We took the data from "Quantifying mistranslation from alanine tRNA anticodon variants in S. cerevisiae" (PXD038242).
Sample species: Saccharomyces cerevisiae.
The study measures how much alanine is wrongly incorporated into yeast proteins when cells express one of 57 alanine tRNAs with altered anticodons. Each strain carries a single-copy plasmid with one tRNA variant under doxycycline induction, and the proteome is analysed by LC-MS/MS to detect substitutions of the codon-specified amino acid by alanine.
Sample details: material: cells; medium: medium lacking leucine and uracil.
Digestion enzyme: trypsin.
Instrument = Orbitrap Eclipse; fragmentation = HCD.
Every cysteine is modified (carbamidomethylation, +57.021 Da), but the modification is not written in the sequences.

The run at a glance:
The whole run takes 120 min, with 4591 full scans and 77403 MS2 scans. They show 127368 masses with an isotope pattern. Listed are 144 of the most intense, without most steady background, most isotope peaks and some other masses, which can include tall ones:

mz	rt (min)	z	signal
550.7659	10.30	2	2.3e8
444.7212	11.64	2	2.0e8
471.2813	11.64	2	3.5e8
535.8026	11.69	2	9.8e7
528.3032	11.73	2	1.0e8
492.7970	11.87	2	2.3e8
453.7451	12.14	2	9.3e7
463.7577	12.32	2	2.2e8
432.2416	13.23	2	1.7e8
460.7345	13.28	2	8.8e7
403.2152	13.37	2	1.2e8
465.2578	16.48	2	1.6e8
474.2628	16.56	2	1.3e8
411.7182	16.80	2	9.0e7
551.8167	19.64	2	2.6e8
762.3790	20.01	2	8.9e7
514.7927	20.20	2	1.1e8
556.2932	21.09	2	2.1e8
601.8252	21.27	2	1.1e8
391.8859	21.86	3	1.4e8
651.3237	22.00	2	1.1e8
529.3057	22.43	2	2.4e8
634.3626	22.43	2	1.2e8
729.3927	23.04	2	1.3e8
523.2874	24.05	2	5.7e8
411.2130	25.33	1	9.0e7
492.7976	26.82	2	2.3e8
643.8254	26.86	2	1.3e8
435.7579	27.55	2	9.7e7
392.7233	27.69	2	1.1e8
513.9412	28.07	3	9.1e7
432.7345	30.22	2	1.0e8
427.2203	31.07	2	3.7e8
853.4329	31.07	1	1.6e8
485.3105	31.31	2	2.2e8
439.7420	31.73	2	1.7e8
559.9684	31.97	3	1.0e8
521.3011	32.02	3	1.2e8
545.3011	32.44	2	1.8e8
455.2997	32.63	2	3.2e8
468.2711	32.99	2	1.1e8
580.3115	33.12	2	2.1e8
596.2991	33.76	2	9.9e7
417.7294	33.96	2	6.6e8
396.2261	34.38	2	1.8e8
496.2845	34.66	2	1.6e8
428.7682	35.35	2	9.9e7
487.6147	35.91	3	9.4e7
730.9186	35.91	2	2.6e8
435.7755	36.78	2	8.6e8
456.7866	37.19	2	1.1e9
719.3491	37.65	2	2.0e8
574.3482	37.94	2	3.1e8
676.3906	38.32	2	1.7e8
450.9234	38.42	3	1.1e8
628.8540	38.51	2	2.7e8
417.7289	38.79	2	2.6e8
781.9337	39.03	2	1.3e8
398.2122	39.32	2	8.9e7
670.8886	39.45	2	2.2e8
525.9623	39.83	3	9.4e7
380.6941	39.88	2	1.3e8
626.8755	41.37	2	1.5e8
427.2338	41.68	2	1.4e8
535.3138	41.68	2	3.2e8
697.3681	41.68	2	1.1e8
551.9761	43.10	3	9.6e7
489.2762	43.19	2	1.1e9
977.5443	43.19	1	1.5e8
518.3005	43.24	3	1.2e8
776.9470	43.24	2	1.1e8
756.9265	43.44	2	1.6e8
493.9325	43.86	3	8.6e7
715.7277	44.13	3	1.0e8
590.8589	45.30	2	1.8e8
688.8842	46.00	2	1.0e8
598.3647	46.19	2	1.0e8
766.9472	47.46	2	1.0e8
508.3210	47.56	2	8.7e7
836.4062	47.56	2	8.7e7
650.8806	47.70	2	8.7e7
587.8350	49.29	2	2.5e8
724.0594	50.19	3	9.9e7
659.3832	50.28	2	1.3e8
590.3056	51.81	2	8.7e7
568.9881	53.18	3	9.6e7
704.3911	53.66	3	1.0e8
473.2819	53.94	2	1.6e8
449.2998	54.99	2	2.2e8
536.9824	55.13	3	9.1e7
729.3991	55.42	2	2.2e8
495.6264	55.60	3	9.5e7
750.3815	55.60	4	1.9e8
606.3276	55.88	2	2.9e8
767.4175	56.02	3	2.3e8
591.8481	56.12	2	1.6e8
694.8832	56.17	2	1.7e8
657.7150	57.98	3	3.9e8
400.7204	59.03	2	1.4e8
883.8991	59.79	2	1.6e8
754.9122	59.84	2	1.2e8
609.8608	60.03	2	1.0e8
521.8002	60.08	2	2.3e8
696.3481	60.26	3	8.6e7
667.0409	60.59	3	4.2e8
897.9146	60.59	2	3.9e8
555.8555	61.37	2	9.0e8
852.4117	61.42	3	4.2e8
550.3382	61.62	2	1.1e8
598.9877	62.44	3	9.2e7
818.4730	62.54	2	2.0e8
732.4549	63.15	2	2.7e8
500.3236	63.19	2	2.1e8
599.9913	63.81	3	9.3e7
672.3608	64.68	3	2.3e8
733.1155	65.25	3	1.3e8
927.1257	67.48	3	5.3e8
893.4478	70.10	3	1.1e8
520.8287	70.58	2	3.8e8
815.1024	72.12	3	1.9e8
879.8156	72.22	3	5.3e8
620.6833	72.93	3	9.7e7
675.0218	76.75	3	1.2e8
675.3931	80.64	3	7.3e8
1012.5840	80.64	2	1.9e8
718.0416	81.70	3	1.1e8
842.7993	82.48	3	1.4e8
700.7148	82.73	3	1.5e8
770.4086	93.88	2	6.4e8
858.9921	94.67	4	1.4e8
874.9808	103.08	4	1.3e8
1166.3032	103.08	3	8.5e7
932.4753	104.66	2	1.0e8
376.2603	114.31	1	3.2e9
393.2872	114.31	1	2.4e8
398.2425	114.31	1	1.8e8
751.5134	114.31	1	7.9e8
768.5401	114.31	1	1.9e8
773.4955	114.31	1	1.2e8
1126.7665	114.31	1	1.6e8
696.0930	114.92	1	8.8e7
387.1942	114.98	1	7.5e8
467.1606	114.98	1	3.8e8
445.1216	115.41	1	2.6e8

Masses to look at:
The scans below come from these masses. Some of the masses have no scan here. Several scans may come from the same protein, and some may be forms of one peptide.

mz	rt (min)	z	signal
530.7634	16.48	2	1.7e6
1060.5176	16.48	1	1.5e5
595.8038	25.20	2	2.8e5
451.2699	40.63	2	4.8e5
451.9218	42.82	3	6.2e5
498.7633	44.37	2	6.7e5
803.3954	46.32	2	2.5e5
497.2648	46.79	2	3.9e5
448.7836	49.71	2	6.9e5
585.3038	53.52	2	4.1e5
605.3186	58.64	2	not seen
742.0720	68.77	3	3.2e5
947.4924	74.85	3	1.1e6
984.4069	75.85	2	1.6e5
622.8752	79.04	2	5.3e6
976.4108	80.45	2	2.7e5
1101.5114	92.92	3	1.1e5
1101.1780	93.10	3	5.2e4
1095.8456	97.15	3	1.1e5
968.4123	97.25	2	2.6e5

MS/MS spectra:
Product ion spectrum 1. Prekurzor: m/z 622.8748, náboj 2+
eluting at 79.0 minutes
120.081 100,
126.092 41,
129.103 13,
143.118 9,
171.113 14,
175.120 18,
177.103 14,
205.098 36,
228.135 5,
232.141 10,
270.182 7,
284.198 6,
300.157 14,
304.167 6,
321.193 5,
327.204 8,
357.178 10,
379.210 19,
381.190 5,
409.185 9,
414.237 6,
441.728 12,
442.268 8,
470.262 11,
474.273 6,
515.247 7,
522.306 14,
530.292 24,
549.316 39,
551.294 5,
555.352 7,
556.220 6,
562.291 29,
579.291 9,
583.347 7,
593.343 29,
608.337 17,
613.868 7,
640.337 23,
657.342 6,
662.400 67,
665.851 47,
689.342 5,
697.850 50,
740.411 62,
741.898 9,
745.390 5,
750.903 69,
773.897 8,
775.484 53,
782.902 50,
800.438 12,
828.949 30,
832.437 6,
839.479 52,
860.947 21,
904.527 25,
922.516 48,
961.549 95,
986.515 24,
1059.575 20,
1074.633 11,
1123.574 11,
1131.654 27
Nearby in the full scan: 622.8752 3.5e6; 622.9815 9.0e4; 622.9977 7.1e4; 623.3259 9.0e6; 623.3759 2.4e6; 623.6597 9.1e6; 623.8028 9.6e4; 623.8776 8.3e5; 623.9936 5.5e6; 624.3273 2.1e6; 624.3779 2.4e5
Best hit: LGLGEIIK(ac)FGR, probability 99%
Source protein: Glycerol-3-phosphate dehydrogenase [NAD(+)] 2, mitochondrial (GPD2, P41911)
Annotated peaks:
120.081	immonium F
961.549	y8
662.400	y5
775.484	y6
126.092	immonium K(ac)-NH3
549.316	y4
1131.654	y10
904.527	y7
379.210	y3
175.120	y1
171.113	b2
300.157	internal LGE
470.262	b5
1074.633	y9
357.178	internal GLGE
232.141	y2
143.118	a2
442.268	a5
555.352	a6
583.347	b6
613.868	p-H2O^2
284.198	b3
228.135	internal GLG

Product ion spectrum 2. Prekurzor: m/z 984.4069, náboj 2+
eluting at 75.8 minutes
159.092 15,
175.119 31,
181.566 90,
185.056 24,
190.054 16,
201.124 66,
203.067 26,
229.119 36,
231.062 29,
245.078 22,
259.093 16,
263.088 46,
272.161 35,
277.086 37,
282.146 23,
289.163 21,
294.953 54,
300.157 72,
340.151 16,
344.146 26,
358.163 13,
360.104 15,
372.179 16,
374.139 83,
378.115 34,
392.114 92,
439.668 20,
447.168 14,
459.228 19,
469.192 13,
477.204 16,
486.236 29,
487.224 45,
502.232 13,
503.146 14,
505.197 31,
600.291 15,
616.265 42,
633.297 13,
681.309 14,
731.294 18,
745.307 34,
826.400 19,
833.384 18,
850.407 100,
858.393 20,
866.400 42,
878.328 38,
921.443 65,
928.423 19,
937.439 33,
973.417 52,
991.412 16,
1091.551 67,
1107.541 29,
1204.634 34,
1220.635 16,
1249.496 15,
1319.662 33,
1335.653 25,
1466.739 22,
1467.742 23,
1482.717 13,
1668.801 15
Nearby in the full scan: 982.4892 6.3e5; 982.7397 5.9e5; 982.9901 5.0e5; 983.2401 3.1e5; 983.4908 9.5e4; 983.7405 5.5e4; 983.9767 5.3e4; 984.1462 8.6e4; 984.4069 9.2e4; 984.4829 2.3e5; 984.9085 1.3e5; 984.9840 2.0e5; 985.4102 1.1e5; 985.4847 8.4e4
Best hit: M(ox)EDLPEM(ox)IEELDIDDE, probability 99%
Source protein: Glycerol-3-phosphate dehydrogenase [NAD(+)] 2, mitochondrial (GPD2, P41911)
Annotated peaks:
392.114	b3
374.139	internal PEM(ox)
263.088	y2
487.224	internal LPEM(ox)
616.265	internal PEM(ox)IE
878.328	b7
277.086	b2
378.115	y3
745.307	internal PEM(ox)IEE
505.197	b4
344.146	internal DID
245.078	y2-H2O
731.294	b6
991.412	b8
340.151	internal EDL-H2O
372.179	internal IEE
477.204	a4
360.104	y3-H2O
1249.496	b10
358.163	internal EDL

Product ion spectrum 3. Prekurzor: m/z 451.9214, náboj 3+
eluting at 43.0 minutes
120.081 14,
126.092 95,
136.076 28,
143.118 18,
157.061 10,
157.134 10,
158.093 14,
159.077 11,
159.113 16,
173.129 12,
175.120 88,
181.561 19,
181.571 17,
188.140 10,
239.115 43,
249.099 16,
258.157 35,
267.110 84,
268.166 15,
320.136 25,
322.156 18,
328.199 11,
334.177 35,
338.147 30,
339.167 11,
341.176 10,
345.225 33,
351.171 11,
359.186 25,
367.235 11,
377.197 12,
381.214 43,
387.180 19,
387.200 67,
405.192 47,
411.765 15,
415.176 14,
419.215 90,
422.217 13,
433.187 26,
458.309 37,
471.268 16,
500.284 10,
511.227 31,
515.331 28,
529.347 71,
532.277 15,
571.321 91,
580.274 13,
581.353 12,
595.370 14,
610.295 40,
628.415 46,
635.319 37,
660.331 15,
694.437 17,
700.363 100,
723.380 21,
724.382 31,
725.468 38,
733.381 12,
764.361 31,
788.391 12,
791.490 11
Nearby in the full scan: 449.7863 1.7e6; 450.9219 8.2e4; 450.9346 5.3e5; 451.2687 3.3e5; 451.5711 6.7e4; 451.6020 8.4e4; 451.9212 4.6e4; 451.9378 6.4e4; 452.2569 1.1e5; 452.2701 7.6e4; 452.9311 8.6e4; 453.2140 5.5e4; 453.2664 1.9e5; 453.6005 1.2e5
Best hit: SDSAVSIVHLK(ac)R, probability 75% / something else, probability 25%
Source protein: Glycerol-3-phosphate dehydrogenase [NAD(+)] 2, mitochondrial (GPD2, P41911), if the peptide is right
Annotated peaks:
126.092	immonium K(ac)-NH3
175.120	y1
458.309	y3
345.225	y2
143.118	immonium K(ac)
694.437	y5
158.093	y1-NH3
595.370	y4
328.199	y2-NH3

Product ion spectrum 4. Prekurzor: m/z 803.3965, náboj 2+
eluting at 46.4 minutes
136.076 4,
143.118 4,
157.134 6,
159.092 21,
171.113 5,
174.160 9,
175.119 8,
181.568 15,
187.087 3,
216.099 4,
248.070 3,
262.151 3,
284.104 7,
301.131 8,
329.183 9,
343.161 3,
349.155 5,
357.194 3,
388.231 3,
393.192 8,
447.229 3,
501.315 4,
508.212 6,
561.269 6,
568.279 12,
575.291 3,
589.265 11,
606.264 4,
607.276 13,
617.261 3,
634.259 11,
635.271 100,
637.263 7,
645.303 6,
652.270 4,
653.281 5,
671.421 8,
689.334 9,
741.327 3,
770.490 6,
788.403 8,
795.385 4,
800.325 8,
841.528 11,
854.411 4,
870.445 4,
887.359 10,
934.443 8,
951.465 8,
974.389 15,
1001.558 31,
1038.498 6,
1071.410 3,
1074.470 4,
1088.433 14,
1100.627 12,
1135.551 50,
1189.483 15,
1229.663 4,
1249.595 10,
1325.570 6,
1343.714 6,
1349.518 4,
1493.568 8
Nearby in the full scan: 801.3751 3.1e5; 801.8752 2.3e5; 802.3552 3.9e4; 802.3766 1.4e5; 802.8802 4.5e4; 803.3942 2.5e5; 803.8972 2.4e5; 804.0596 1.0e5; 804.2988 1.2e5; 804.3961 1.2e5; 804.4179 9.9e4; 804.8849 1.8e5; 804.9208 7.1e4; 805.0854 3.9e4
Best hit: GIWNPSYVNQGSQR, probability 99%
Source protein: Dual specificity protein kinase YAK1 (YAK1, P14680)
Annotated peaks:
1135.551	y10
159.092	immonium W
1249.595	y11
689.334	y6
934.443	y8-NH3
951.465	y8
175.119	y1
788.403	y7
561.269	internal PSYVN
1038.498	y9
171.113	b2
136.076	immonium Y
143.118	a2
447.229	y4
575.291	y5
357.194	b3

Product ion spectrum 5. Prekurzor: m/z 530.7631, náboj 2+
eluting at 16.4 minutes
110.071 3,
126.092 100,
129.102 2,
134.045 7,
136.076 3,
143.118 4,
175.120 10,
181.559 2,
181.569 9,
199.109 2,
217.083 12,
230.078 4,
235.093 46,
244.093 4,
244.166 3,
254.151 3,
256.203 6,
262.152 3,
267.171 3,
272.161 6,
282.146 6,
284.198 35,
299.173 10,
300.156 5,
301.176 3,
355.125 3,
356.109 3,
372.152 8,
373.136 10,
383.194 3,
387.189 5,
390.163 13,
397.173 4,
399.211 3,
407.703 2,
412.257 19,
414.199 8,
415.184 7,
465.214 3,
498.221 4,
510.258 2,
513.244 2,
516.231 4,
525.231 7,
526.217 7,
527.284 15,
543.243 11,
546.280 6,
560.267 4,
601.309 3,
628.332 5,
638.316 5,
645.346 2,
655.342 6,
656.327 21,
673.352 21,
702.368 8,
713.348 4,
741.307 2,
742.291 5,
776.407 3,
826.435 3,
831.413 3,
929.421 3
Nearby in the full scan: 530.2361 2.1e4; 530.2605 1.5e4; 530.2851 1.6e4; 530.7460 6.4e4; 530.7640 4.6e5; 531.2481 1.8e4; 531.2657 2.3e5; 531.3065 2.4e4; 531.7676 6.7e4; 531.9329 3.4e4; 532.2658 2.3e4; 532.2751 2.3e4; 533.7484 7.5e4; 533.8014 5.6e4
Best hit: IK(ac)QDEK(ac)TD, probability 85% / something else, probability 15%
Source protein: Dol-P-Man:Man(7)GlcNAc(2)-PP-Dol alpha-1,6-mannosyltransferase (ALG12, P53730)
Annotated peaks:
126.092	immonium K(ac)-NH3
235.093	y2
284.198	b2
656.327	b5
412.257	b3
527.284	b4
217.083	y2-H2O
543.243	internal K(ac)QDE
373.136	internal QDE
414.199	internal K(ac)QD
134.045	y1
415.184	internal DEK(ac)
256.203	a2
628.332	a5
387.189	y3-H2O
638.316	b5-H2O
143.118	immonium K(ac)
397.173	internal DEK(ac)-H2O
516.231	y4-H2O
267.171	b2-NH3
929.421	y7-H2O
355.125	internal QDE-H2O
465.214	y7-H2O^2
826.435	b6
510.258	b4-NH3

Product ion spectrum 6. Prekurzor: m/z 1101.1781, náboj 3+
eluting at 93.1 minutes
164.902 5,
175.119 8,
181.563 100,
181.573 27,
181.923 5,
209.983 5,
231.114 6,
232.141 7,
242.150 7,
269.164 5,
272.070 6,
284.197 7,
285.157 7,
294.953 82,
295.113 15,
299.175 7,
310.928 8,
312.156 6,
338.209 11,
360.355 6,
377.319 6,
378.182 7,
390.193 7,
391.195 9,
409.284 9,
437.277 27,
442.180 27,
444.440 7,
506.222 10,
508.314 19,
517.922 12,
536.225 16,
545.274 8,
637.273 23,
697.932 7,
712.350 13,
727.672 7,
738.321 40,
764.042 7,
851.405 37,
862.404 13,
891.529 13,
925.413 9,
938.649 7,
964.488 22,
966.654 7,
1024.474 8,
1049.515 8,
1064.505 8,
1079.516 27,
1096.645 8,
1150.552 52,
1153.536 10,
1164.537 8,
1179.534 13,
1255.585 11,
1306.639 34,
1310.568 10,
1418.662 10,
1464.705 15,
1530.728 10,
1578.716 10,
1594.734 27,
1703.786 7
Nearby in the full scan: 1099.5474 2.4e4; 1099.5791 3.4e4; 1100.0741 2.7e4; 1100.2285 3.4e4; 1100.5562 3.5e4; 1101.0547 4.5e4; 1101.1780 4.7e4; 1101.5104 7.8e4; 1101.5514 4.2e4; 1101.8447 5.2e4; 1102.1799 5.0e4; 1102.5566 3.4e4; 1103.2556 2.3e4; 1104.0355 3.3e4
Best hit: M(ox)FFPESK(ac)VETYYQESAGVADLITTCSGGR, probability 99%
Source protein: Glycerol-3-phosphate dehydrogenase [NAD(+)] 2, mitochondrial (GPD2, P41911)
Annotated peaks:
1150.552	y11
738.321	y7
851.405	y8
1306.639	y13
1079.516	y10
442.180	b3
637.273	y6
964.488	y9
536.225	y5
1464.705	y15
295.113	b2
712.350	internal PESK(ac)VE
925.413	b7
1024.474	b8
175.119	y1
232.141	y2
299.175	internal AGVA
378.182	b3-CH4SO
231.114	b2-CH4SO

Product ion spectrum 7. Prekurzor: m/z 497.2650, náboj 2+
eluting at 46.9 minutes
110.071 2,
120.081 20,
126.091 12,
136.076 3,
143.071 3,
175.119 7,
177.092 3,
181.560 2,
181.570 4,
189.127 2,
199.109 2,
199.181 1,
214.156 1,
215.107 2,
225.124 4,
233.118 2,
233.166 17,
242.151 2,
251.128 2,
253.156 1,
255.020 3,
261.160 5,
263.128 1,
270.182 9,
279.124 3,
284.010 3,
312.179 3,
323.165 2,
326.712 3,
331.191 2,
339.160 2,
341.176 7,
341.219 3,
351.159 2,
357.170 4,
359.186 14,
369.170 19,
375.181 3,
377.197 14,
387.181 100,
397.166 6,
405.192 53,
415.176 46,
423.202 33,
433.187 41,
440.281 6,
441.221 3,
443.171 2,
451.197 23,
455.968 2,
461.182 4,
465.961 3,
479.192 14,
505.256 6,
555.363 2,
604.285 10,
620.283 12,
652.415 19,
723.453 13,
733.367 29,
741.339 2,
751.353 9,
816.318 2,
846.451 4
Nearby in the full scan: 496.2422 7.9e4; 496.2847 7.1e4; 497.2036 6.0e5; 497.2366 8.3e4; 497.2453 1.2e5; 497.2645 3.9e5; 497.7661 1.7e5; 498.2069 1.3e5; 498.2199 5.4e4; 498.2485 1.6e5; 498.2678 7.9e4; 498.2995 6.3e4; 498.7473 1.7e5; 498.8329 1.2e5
Best hit: FLLDK(ac)CR, probability 99%
Source protein: Probable mannosyltransferase KTR7 (KTR7, P40504)
Annotated peaks:
733.367	y5
120.081	immonium F
233.166	a2
126.091	immonium K(ac)-NH3
620.283	y4
175.119	y1
505.256	y3
261.160	b2
846.451	y6

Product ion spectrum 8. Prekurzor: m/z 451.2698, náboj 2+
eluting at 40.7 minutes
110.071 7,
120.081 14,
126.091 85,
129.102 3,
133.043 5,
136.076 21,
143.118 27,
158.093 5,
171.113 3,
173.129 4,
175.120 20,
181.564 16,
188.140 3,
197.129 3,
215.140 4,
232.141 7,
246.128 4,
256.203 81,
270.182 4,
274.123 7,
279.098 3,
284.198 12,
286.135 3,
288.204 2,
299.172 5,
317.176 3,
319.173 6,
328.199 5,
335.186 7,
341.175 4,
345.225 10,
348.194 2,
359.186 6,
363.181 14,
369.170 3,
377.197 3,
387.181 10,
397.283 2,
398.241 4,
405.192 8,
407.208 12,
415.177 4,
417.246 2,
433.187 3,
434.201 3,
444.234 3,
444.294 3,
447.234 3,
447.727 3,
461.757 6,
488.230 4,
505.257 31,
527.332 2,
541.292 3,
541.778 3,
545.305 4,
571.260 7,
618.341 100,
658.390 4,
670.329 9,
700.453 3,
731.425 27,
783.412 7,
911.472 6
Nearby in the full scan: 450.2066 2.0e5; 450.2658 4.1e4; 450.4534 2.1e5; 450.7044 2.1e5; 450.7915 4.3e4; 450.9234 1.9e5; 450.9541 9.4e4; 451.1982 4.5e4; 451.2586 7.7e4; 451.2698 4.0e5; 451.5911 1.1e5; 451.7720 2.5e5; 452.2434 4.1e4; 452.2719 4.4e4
Best hit: K(ac)IICIGR, probability 99%
Source protein: Oxaloacetate tautomerase FMP41, mitochondrial (FMP41, P53889)
Annotated peaks:
618.341	y5
126.091	immonium K(ac)-NH3
256.203	a2
505.257	y4
143.118	a1
731.425	y6
175.120	y1
284.198	b2
345.225	y3
232.141	y2
274.123	internal IC
328.199	y3-NH3
158.093	y1-NH3
133.043	immonium C(cam)
488.230	y4-NH3
246.128	internal IC-CO
171.113	internal IG
397.283	b3

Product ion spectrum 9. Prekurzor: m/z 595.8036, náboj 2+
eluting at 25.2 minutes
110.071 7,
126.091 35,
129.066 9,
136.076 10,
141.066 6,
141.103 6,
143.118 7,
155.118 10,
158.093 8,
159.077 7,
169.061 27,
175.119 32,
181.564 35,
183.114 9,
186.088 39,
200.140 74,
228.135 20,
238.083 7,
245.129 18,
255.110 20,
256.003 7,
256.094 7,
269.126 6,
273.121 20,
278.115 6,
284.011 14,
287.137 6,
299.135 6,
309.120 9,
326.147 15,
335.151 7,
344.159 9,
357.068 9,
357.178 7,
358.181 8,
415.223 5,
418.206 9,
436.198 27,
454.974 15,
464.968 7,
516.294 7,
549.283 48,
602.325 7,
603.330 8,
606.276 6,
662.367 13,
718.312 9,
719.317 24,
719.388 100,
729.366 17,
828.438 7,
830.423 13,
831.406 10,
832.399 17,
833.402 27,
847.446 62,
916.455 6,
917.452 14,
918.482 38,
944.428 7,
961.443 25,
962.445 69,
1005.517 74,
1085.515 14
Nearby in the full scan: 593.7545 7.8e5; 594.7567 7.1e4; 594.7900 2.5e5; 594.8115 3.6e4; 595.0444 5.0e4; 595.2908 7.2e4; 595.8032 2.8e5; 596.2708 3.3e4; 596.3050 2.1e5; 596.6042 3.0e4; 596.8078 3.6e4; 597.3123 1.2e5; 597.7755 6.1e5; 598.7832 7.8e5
Best hit: GQSAQGIITCR, probability 99%
Source protein: Glycerol-3-phosphate dehydrogenase [NAD(+)] 2, mitochondrial (GPD2, P41911)
Annotated peaks:
719.388	y6
1005.517	y9
847.446	y7
549.283	y4
186.088	b2
918.482	y8
175.119	y1
169.061	b2-NH3
436.198	y3
273.121	b3
255.110	b3-H2O
326.147	b4-H2O
830.423	y7-NH3
662.367	y5
344.159	b4
158.093	a2
256.094	b3-NH3
159.077	internal SA
335.151	y2
287.137	internal QSA
269.126	internal QSA-H2O
141.066	internal SA-H2O
415.223	y7-H2O^2

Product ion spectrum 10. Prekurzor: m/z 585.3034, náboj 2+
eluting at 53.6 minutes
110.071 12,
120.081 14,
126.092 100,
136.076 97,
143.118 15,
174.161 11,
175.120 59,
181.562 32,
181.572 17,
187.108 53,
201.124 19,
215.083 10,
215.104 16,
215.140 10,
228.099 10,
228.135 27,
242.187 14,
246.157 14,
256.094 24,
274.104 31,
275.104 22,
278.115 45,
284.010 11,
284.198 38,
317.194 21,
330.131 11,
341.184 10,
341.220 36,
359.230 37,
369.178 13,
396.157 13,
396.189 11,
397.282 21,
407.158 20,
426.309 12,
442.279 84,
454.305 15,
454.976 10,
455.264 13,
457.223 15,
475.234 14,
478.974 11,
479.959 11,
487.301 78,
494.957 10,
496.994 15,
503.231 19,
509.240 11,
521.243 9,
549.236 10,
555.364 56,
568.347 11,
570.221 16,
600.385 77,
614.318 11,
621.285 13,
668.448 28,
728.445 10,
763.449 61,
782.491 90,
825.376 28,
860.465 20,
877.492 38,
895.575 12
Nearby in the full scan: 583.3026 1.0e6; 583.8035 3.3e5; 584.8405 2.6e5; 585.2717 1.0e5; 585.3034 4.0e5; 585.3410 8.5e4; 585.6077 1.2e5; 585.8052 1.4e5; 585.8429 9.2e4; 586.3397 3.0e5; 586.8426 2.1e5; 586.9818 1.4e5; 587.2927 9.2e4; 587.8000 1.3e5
Best hit: (ac)-SYNYLK(ac)AAR, probability 99%
Source protein: Oxaloacetate tautomerase FMP41, mitochondrial (FMP41, P53889)
Annotated peaks:
126.092	immonium K(ac)-NH3
136.076	immonium Y
487.301	y4
600.385	y5
763.449	y6
175.120	y1
877.492	y7
275.104	b2-H2O
317.194	y3
860.465	y7-NH3
407.158	b3
570.221	b4
143.118	immonium K(ac)
246.157	y2

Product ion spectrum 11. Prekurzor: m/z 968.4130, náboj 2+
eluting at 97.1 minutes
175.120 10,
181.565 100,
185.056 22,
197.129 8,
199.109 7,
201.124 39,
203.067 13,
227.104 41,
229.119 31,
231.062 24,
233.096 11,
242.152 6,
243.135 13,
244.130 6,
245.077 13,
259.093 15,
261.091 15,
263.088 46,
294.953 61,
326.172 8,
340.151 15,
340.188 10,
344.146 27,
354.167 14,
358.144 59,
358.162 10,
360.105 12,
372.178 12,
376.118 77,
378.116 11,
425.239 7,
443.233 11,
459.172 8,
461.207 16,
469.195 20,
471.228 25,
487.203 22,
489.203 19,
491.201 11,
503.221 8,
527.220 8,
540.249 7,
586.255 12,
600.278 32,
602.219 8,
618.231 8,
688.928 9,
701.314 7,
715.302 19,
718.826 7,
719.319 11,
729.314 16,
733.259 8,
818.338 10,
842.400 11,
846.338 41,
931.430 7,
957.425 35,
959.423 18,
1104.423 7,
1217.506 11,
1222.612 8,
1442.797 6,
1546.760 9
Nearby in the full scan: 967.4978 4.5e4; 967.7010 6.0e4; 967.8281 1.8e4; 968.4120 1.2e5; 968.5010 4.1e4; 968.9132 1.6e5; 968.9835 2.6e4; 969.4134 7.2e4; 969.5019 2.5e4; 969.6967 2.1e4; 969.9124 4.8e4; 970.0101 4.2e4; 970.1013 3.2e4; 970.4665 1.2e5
Compared with scan 2, the neutral mass is about 31.99 Da lighter. Shared peaks include that scan's y2 and y3. Shifted by that mass: scan 2's b7 to 846.338, b8 to 959.423, b10 to 1217.506.
Best hit: MEDLPEMIEELDIDDE, probability 99%
Source protein: Glycerol-3-phosphate dehydrogenase [NAD(+)] 2, mitochondrial (GPD2, P41911)
Annotated peaks:
376.118	b3
358.144	internal PEM
263.088	y2
846.338	b7
344.146	internal DID
471.228	internal LPEM
487.203	internal EELD
489.203	b4
715.302	b6
959.423	b8
461.207	a4
729.314	internal PEMIEE
340.151	internal EDL-H2O
261.091	b2
354.167	internal IEE-H2O
245.077	y2-H2O
586.255	b5
372.178	internal IEE
360.105	y3-H2O
378.116	y3
491.201	y4
233.096	a2
1217.506	b10
340.188	internal LPE
358.162	internal EDL
326.172	internal DLP
503.221	internal EMIE
459.172	internal DIDD
931.430	a8

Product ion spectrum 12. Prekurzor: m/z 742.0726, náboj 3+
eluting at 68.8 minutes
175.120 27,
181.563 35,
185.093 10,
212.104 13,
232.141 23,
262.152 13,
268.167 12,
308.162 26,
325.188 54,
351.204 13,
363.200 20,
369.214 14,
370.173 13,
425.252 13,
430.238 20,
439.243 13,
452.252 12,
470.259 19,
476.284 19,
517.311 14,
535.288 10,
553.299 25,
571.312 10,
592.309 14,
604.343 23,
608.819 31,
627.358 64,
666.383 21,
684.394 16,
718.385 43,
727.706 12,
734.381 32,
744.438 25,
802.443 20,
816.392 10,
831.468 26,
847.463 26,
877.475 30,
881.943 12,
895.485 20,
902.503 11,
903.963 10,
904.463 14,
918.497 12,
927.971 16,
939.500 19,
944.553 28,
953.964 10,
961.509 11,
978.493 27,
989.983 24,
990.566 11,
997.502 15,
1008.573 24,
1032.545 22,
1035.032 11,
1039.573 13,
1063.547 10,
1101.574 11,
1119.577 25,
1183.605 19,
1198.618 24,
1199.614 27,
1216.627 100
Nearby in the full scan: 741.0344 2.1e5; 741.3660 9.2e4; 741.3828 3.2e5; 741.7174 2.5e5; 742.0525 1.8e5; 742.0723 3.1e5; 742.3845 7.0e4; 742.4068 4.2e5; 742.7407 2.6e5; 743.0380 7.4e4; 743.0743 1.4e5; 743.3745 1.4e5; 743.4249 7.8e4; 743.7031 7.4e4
Best hit: unassigned

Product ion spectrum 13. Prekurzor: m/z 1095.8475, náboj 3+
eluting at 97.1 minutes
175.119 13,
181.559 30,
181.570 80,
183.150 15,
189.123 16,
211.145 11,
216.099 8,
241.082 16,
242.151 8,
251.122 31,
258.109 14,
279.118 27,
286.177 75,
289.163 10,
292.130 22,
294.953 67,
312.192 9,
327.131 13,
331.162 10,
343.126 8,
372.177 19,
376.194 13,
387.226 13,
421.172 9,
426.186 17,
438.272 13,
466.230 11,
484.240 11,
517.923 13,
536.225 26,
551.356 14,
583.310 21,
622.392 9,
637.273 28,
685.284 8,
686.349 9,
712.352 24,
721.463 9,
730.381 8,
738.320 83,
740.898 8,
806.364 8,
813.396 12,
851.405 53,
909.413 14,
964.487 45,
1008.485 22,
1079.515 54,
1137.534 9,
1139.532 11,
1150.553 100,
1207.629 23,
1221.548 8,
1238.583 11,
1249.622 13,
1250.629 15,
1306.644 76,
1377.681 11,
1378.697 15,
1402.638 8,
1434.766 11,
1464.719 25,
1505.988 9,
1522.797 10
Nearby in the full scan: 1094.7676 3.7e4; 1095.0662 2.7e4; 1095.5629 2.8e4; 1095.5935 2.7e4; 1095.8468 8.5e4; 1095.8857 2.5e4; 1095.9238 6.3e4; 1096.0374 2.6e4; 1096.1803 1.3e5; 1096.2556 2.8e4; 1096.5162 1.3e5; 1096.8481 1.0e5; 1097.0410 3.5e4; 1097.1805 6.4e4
Against scan 6, this peptide measures about 15.99 Da lighter. The peaks in common include that scan's y6, y7, y8, y9, y10, y11, y13 and y15. Moved by the same mass: scan 6's b2 to 279.118, b3 to 426.186, b7 to 909.413, b8 to 1008.485.
Best hit: MFFPESK(ac)VETYYQESAGVADLITTCSGGR, probability 99%
Source protein: Glycerol-3-phosphate dehydrogenase [NAD(+)] 2, mitochondrial (GPD2, P41911)
Annotated peaks:
1150.553	y11
738.320	y7
1306.644	y13
1079.515	y10
851.405	y8
964.487	y9
251.122	a2
637.273	y6
279.118	b2
536.225	y5
1464.719	y15
712.352	internal PESK(ac)VE
292.130	internal YQ
1008.485	b8
583.310	internal PESK(ac)V
426.186	b3
1250.629	y12 13C
258.109	internal QE
909.413	b7
376.194	y4
1249.622	y12
175.119	y1
1238.583	b10
1139.532	y21^2
1377.681	y14
484.240	internal PESK(ac)
289.163	y3
421.172	internal YQE
1137.534	b9
216.099	internal SAG
1221.548	b10-NH3

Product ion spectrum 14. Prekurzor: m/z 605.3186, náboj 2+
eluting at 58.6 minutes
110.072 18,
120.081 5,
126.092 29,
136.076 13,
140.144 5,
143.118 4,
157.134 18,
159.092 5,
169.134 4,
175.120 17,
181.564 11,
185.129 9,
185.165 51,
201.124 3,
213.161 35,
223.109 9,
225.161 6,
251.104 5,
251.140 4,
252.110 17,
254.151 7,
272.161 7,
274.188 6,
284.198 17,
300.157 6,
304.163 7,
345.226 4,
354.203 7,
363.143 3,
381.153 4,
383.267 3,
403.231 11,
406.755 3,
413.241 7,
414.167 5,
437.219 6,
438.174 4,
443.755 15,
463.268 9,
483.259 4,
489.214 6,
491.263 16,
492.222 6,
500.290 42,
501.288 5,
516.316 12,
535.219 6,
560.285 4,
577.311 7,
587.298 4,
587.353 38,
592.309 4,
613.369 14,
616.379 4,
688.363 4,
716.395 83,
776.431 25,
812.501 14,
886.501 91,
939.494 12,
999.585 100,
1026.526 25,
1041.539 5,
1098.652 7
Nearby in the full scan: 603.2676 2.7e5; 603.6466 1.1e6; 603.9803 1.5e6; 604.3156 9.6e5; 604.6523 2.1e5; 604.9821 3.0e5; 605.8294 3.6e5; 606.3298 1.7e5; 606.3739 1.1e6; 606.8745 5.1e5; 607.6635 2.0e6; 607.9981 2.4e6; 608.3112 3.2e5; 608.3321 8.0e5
Best hit: no confident match

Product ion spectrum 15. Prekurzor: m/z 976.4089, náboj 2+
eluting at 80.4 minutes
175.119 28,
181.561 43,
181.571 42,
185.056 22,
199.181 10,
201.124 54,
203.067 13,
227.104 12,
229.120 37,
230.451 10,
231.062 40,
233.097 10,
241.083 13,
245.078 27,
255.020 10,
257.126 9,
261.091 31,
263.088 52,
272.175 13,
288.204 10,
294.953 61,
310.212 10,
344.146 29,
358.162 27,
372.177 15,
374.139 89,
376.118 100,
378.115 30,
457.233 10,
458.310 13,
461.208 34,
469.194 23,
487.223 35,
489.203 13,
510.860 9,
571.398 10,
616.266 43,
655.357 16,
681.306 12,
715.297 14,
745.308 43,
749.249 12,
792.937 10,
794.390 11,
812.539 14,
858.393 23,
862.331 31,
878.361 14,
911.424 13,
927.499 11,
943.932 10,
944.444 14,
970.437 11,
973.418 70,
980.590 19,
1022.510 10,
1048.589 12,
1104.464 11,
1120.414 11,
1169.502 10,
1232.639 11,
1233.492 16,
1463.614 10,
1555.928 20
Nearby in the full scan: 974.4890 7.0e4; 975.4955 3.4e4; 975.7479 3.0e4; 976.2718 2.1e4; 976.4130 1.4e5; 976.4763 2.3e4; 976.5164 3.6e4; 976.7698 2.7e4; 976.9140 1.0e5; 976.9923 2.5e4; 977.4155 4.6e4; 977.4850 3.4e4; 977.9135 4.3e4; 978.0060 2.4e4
Compared with scan 2, this peptide measures about 16.00 Da lighter. The peaks in common include scan 2's y2 and y3. Shifted by that mass: scan 2's b2 to 261.091, b3 to 376.118, b4 to 489.203, b6 to 715.297, b7 to 862.331.
Best hit: MEDLPEM(ox)IEELDIDDE, probability 99%
Source protein: Glycerol-3-phosphate dehydrogenase [NAD(+)] 2, mitochondrial (GPD2, P41911)
Annotated peaks:
376.118	b3
374.139	internal PEM(ox)
263.088	y2
616.266	internal PEM(ox)IE
745.308	internal PEM(ox)IEE
487.223	internal LPEM(ox)
461.208	a4
862.331	b7
261.091	b2
378.115	y3
344.146	internal DID
358.162	internal EDL
245.078	y2-H2O
372.177	internal IEE
715.297	b6
489.203	b4
911.424	b8-CH4SO
1104.464	b9
233.097	a2
1169.502	b10-CH4SO
457.233	internal LDID
1463.614	y12

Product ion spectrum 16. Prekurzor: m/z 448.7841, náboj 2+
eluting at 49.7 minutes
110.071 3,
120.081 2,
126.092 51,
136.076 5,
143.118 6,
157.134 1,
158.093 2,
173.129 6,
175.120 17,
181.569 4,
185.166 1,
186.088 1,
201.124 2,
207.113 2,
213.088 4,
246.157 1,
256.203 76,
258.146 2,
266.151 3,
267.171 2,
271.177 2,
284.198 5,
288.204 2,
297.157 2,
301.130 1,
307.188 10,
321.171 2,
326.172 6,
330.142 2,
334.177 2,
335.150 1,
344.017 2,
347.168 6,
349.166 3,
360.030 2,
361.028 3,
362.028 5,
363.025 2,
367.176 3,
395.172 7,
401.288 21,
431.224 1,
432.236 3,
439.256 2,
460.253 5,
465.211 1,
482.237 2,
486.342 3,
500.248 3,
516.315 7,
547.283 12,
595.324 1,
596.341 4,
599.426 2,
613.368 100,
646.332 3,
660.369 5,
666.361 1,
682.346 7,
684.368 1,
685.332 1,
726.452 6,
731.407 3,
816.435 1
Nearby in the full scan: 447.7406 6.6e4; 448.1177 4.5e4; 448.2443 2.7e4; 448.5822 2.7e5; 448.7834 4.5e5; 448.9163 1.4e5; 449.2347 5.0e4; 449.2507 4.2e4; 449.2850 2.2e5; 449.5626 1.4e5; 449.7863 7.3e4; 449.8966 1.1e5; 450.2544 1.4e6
Best hit: K(ac)LPDIIR, probability 99%
Source protein: Dual specificity protein kinase YAK1 (YAK1, P14680)
Annotated peaks:
613.368	y5
256.203	a2
126.092	immonium K(ac)-NH3
401.288	y3
175.120	y1
307.188	y5^2
516.315	y4
726.452	y6
143.118	a1
326.172	internal LPD
284.198	b2
596.341	y5-NH3
213.088	internal PD
158.093	y1-NH3
267.171	b2-NH3
288.204	y2
271.177	y2-NH3
439.256	internal LPDI

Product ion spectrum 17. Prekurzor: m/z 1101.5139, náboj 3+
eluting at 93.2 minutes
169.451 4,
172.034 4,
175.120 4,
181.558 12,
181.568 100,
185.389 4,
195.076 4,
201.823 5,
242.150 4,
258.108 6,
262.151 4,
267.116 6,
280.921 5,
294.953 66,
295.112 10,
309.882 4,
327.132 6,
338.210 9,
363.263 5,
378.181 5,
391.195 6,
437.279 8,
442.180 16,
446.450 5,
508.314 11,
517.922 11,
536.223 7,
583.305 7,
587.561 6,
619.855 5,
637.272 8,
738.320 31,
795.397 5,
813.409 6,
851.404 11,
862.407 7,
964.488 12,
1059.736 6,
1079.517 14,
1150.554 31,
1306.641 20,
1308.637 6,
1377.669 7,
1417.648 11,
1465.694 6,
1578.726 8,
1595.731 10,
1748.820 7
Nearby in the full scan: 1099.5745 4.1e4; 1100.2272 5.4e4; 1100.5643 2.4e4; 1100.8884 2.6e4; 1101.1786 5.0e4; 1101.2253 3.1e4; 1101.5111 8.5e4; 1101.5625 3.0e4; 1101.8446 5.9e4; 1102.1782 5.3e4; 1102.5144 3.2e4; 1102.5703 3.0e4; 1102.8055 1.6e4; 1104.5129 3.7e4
Best hit: M(ox)FFPESK(ac)VETYYQESAGVADLITTCSGGR with an M+1 precursor, probability 90%
Source protein: Glycerol-3-phosphate dehydrogenase [NAD(+)] 2, mitochondrial (GPD2, P41911)
Annotated peaks:
738.320	y7
1150.554	y11
1306.641	y13
442.180	b3
1079.517	y10
964.488	y9
1417.648	b11
851.404	y8
295.112	b2
637.272	y6
1377.669	y14
583.305	internal PESK(ac)V
536.223	y5
267.116	a2
378.181	b3-CH4SO
175.120	y1

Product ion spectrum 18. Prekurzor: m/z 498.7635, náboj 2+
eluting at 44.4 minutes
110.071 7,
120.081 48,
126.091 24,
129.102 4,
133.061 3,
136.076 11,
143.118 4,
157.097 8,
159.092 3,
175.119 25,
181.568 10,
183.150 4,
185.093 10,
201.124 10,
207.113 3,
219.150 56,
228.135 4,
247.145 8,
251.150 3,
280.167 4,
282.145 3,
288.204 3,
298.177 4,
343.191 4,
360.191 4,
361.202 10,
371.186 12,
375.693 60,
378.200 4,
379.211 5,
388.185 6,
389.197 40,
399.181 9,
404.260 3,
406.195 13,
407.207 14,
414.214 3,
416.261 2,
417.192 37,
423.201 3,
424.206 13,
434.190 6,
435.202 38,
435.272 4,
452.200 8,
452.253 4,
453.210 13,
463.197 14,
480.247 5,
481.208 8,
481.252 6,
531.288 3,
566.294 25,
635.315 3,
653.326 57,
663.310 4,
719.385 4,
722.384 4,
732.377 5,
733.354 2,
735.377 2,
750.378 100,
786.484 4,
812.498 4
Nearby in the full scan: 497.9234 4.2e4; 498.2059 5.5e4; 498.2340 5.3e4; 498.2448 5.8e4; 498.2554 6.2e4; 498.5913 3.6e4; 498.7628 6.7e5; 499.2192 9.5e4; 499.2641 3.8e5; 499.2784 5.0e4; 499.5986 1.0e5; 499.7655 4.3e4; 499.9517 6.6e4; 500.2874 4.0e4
Best hit: FVPSLYDR, probability 98%
Source protein: Dual specificity protein kinase YAK1 (YAK1, P14680)
Annotated peaks:
750.378	y6
375.693	y6^2
653.326	y5
219.150	a2
120.081	immonium F
435.202	y3-H2O
175.119	y1
566.294	y4
453.210	y3
136.076	immonium Y
201.124	internal SL
185.093	internal PS
157.097	internal PS-CO
247.145	b2
298.177	internal PSL
280.167	internal PSL-H2O
635.315	y5-H2O
733.354	y6-NH3

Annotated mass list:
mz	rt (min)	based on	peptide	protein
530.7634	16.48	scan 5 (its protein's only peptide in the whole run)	IK(ac)QDEK(ac)TD	ALG12 (rests on one peptide)
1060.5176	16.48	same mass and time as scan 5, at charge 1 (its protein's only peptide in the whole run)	IK(ac)QDEK(ac)TD	ALG12 (rests on one peptide)
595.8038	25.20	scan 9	GQSAQGIITCR	GPD2
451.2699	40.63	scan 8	K(ac)IICIGR	FMP41
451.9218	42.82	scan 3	SDSAVSIVHLK(ac)R (uncertain)	GPD2, if the peptide is right
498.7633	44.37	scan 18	FVPSLYDR	YAK1
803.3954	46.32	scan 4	GIWNPSYVNQGSQR	YAK1
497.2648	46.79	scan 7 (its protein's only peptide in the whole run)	FLLDK(ac)CR	KTR7 (rests on one peptide)
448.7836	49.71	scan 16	K(ac)LPDIIR	YAK1
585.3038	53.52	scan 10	(ac)-SYNYLK(ac)AAR	FMP41
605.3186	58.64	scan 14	unknown	-
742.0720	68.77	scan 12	unknown	-
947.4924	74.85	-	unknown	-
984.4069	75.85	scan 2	M(ox)EDLPEM(ox)IEELDIDDE	GPD2
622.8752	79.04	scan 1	LGLGEIIK(ac)FGR	GPD2
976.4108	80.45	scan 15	MEDLPEM(ox)IEELDIDDE	GPD2
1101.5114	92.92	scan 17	M(ox)FFPESK(ac)VETYYQESAGVADLITTCSGGR with an M+1 precursor	GPD2
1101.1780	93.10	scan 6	M(ox)FFPESK(ac)VETYYQESAGVADLITTCSGGR	GPD2
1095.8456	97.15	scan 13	MFFPESK(ac)VETYYQESAGVADLITTCSGGR	GPD2
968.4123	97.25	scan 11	MEDLPEMIEELDIDDE	GPD2

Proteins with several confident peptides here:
- Scans 1, 2, 6, 9, 11, 13, 15 and 17: 4 peptides of Glycerol-3-phosphate dehydrogenase [NAD(+)] 2, mitochondrial (GPD2, P41911). These scans cover residues 320-359, 384-394 and 425-440 of its 440 residues. Scan 3 may belong here too.
- Scans 4, 16 and 18: 3 peptides of Dual specificity protein kinase YAK1 (YAK1, P14680). These scans cover residues 47-60, 191-198 and 646-652 of its 807 residues.
- Scans 8 and 10: 2 peptides of Oxaloacetate tautomerase FMP41, mitochondrial (FMP41, P53889). These scans cover residues 2-17 of its 259 residues.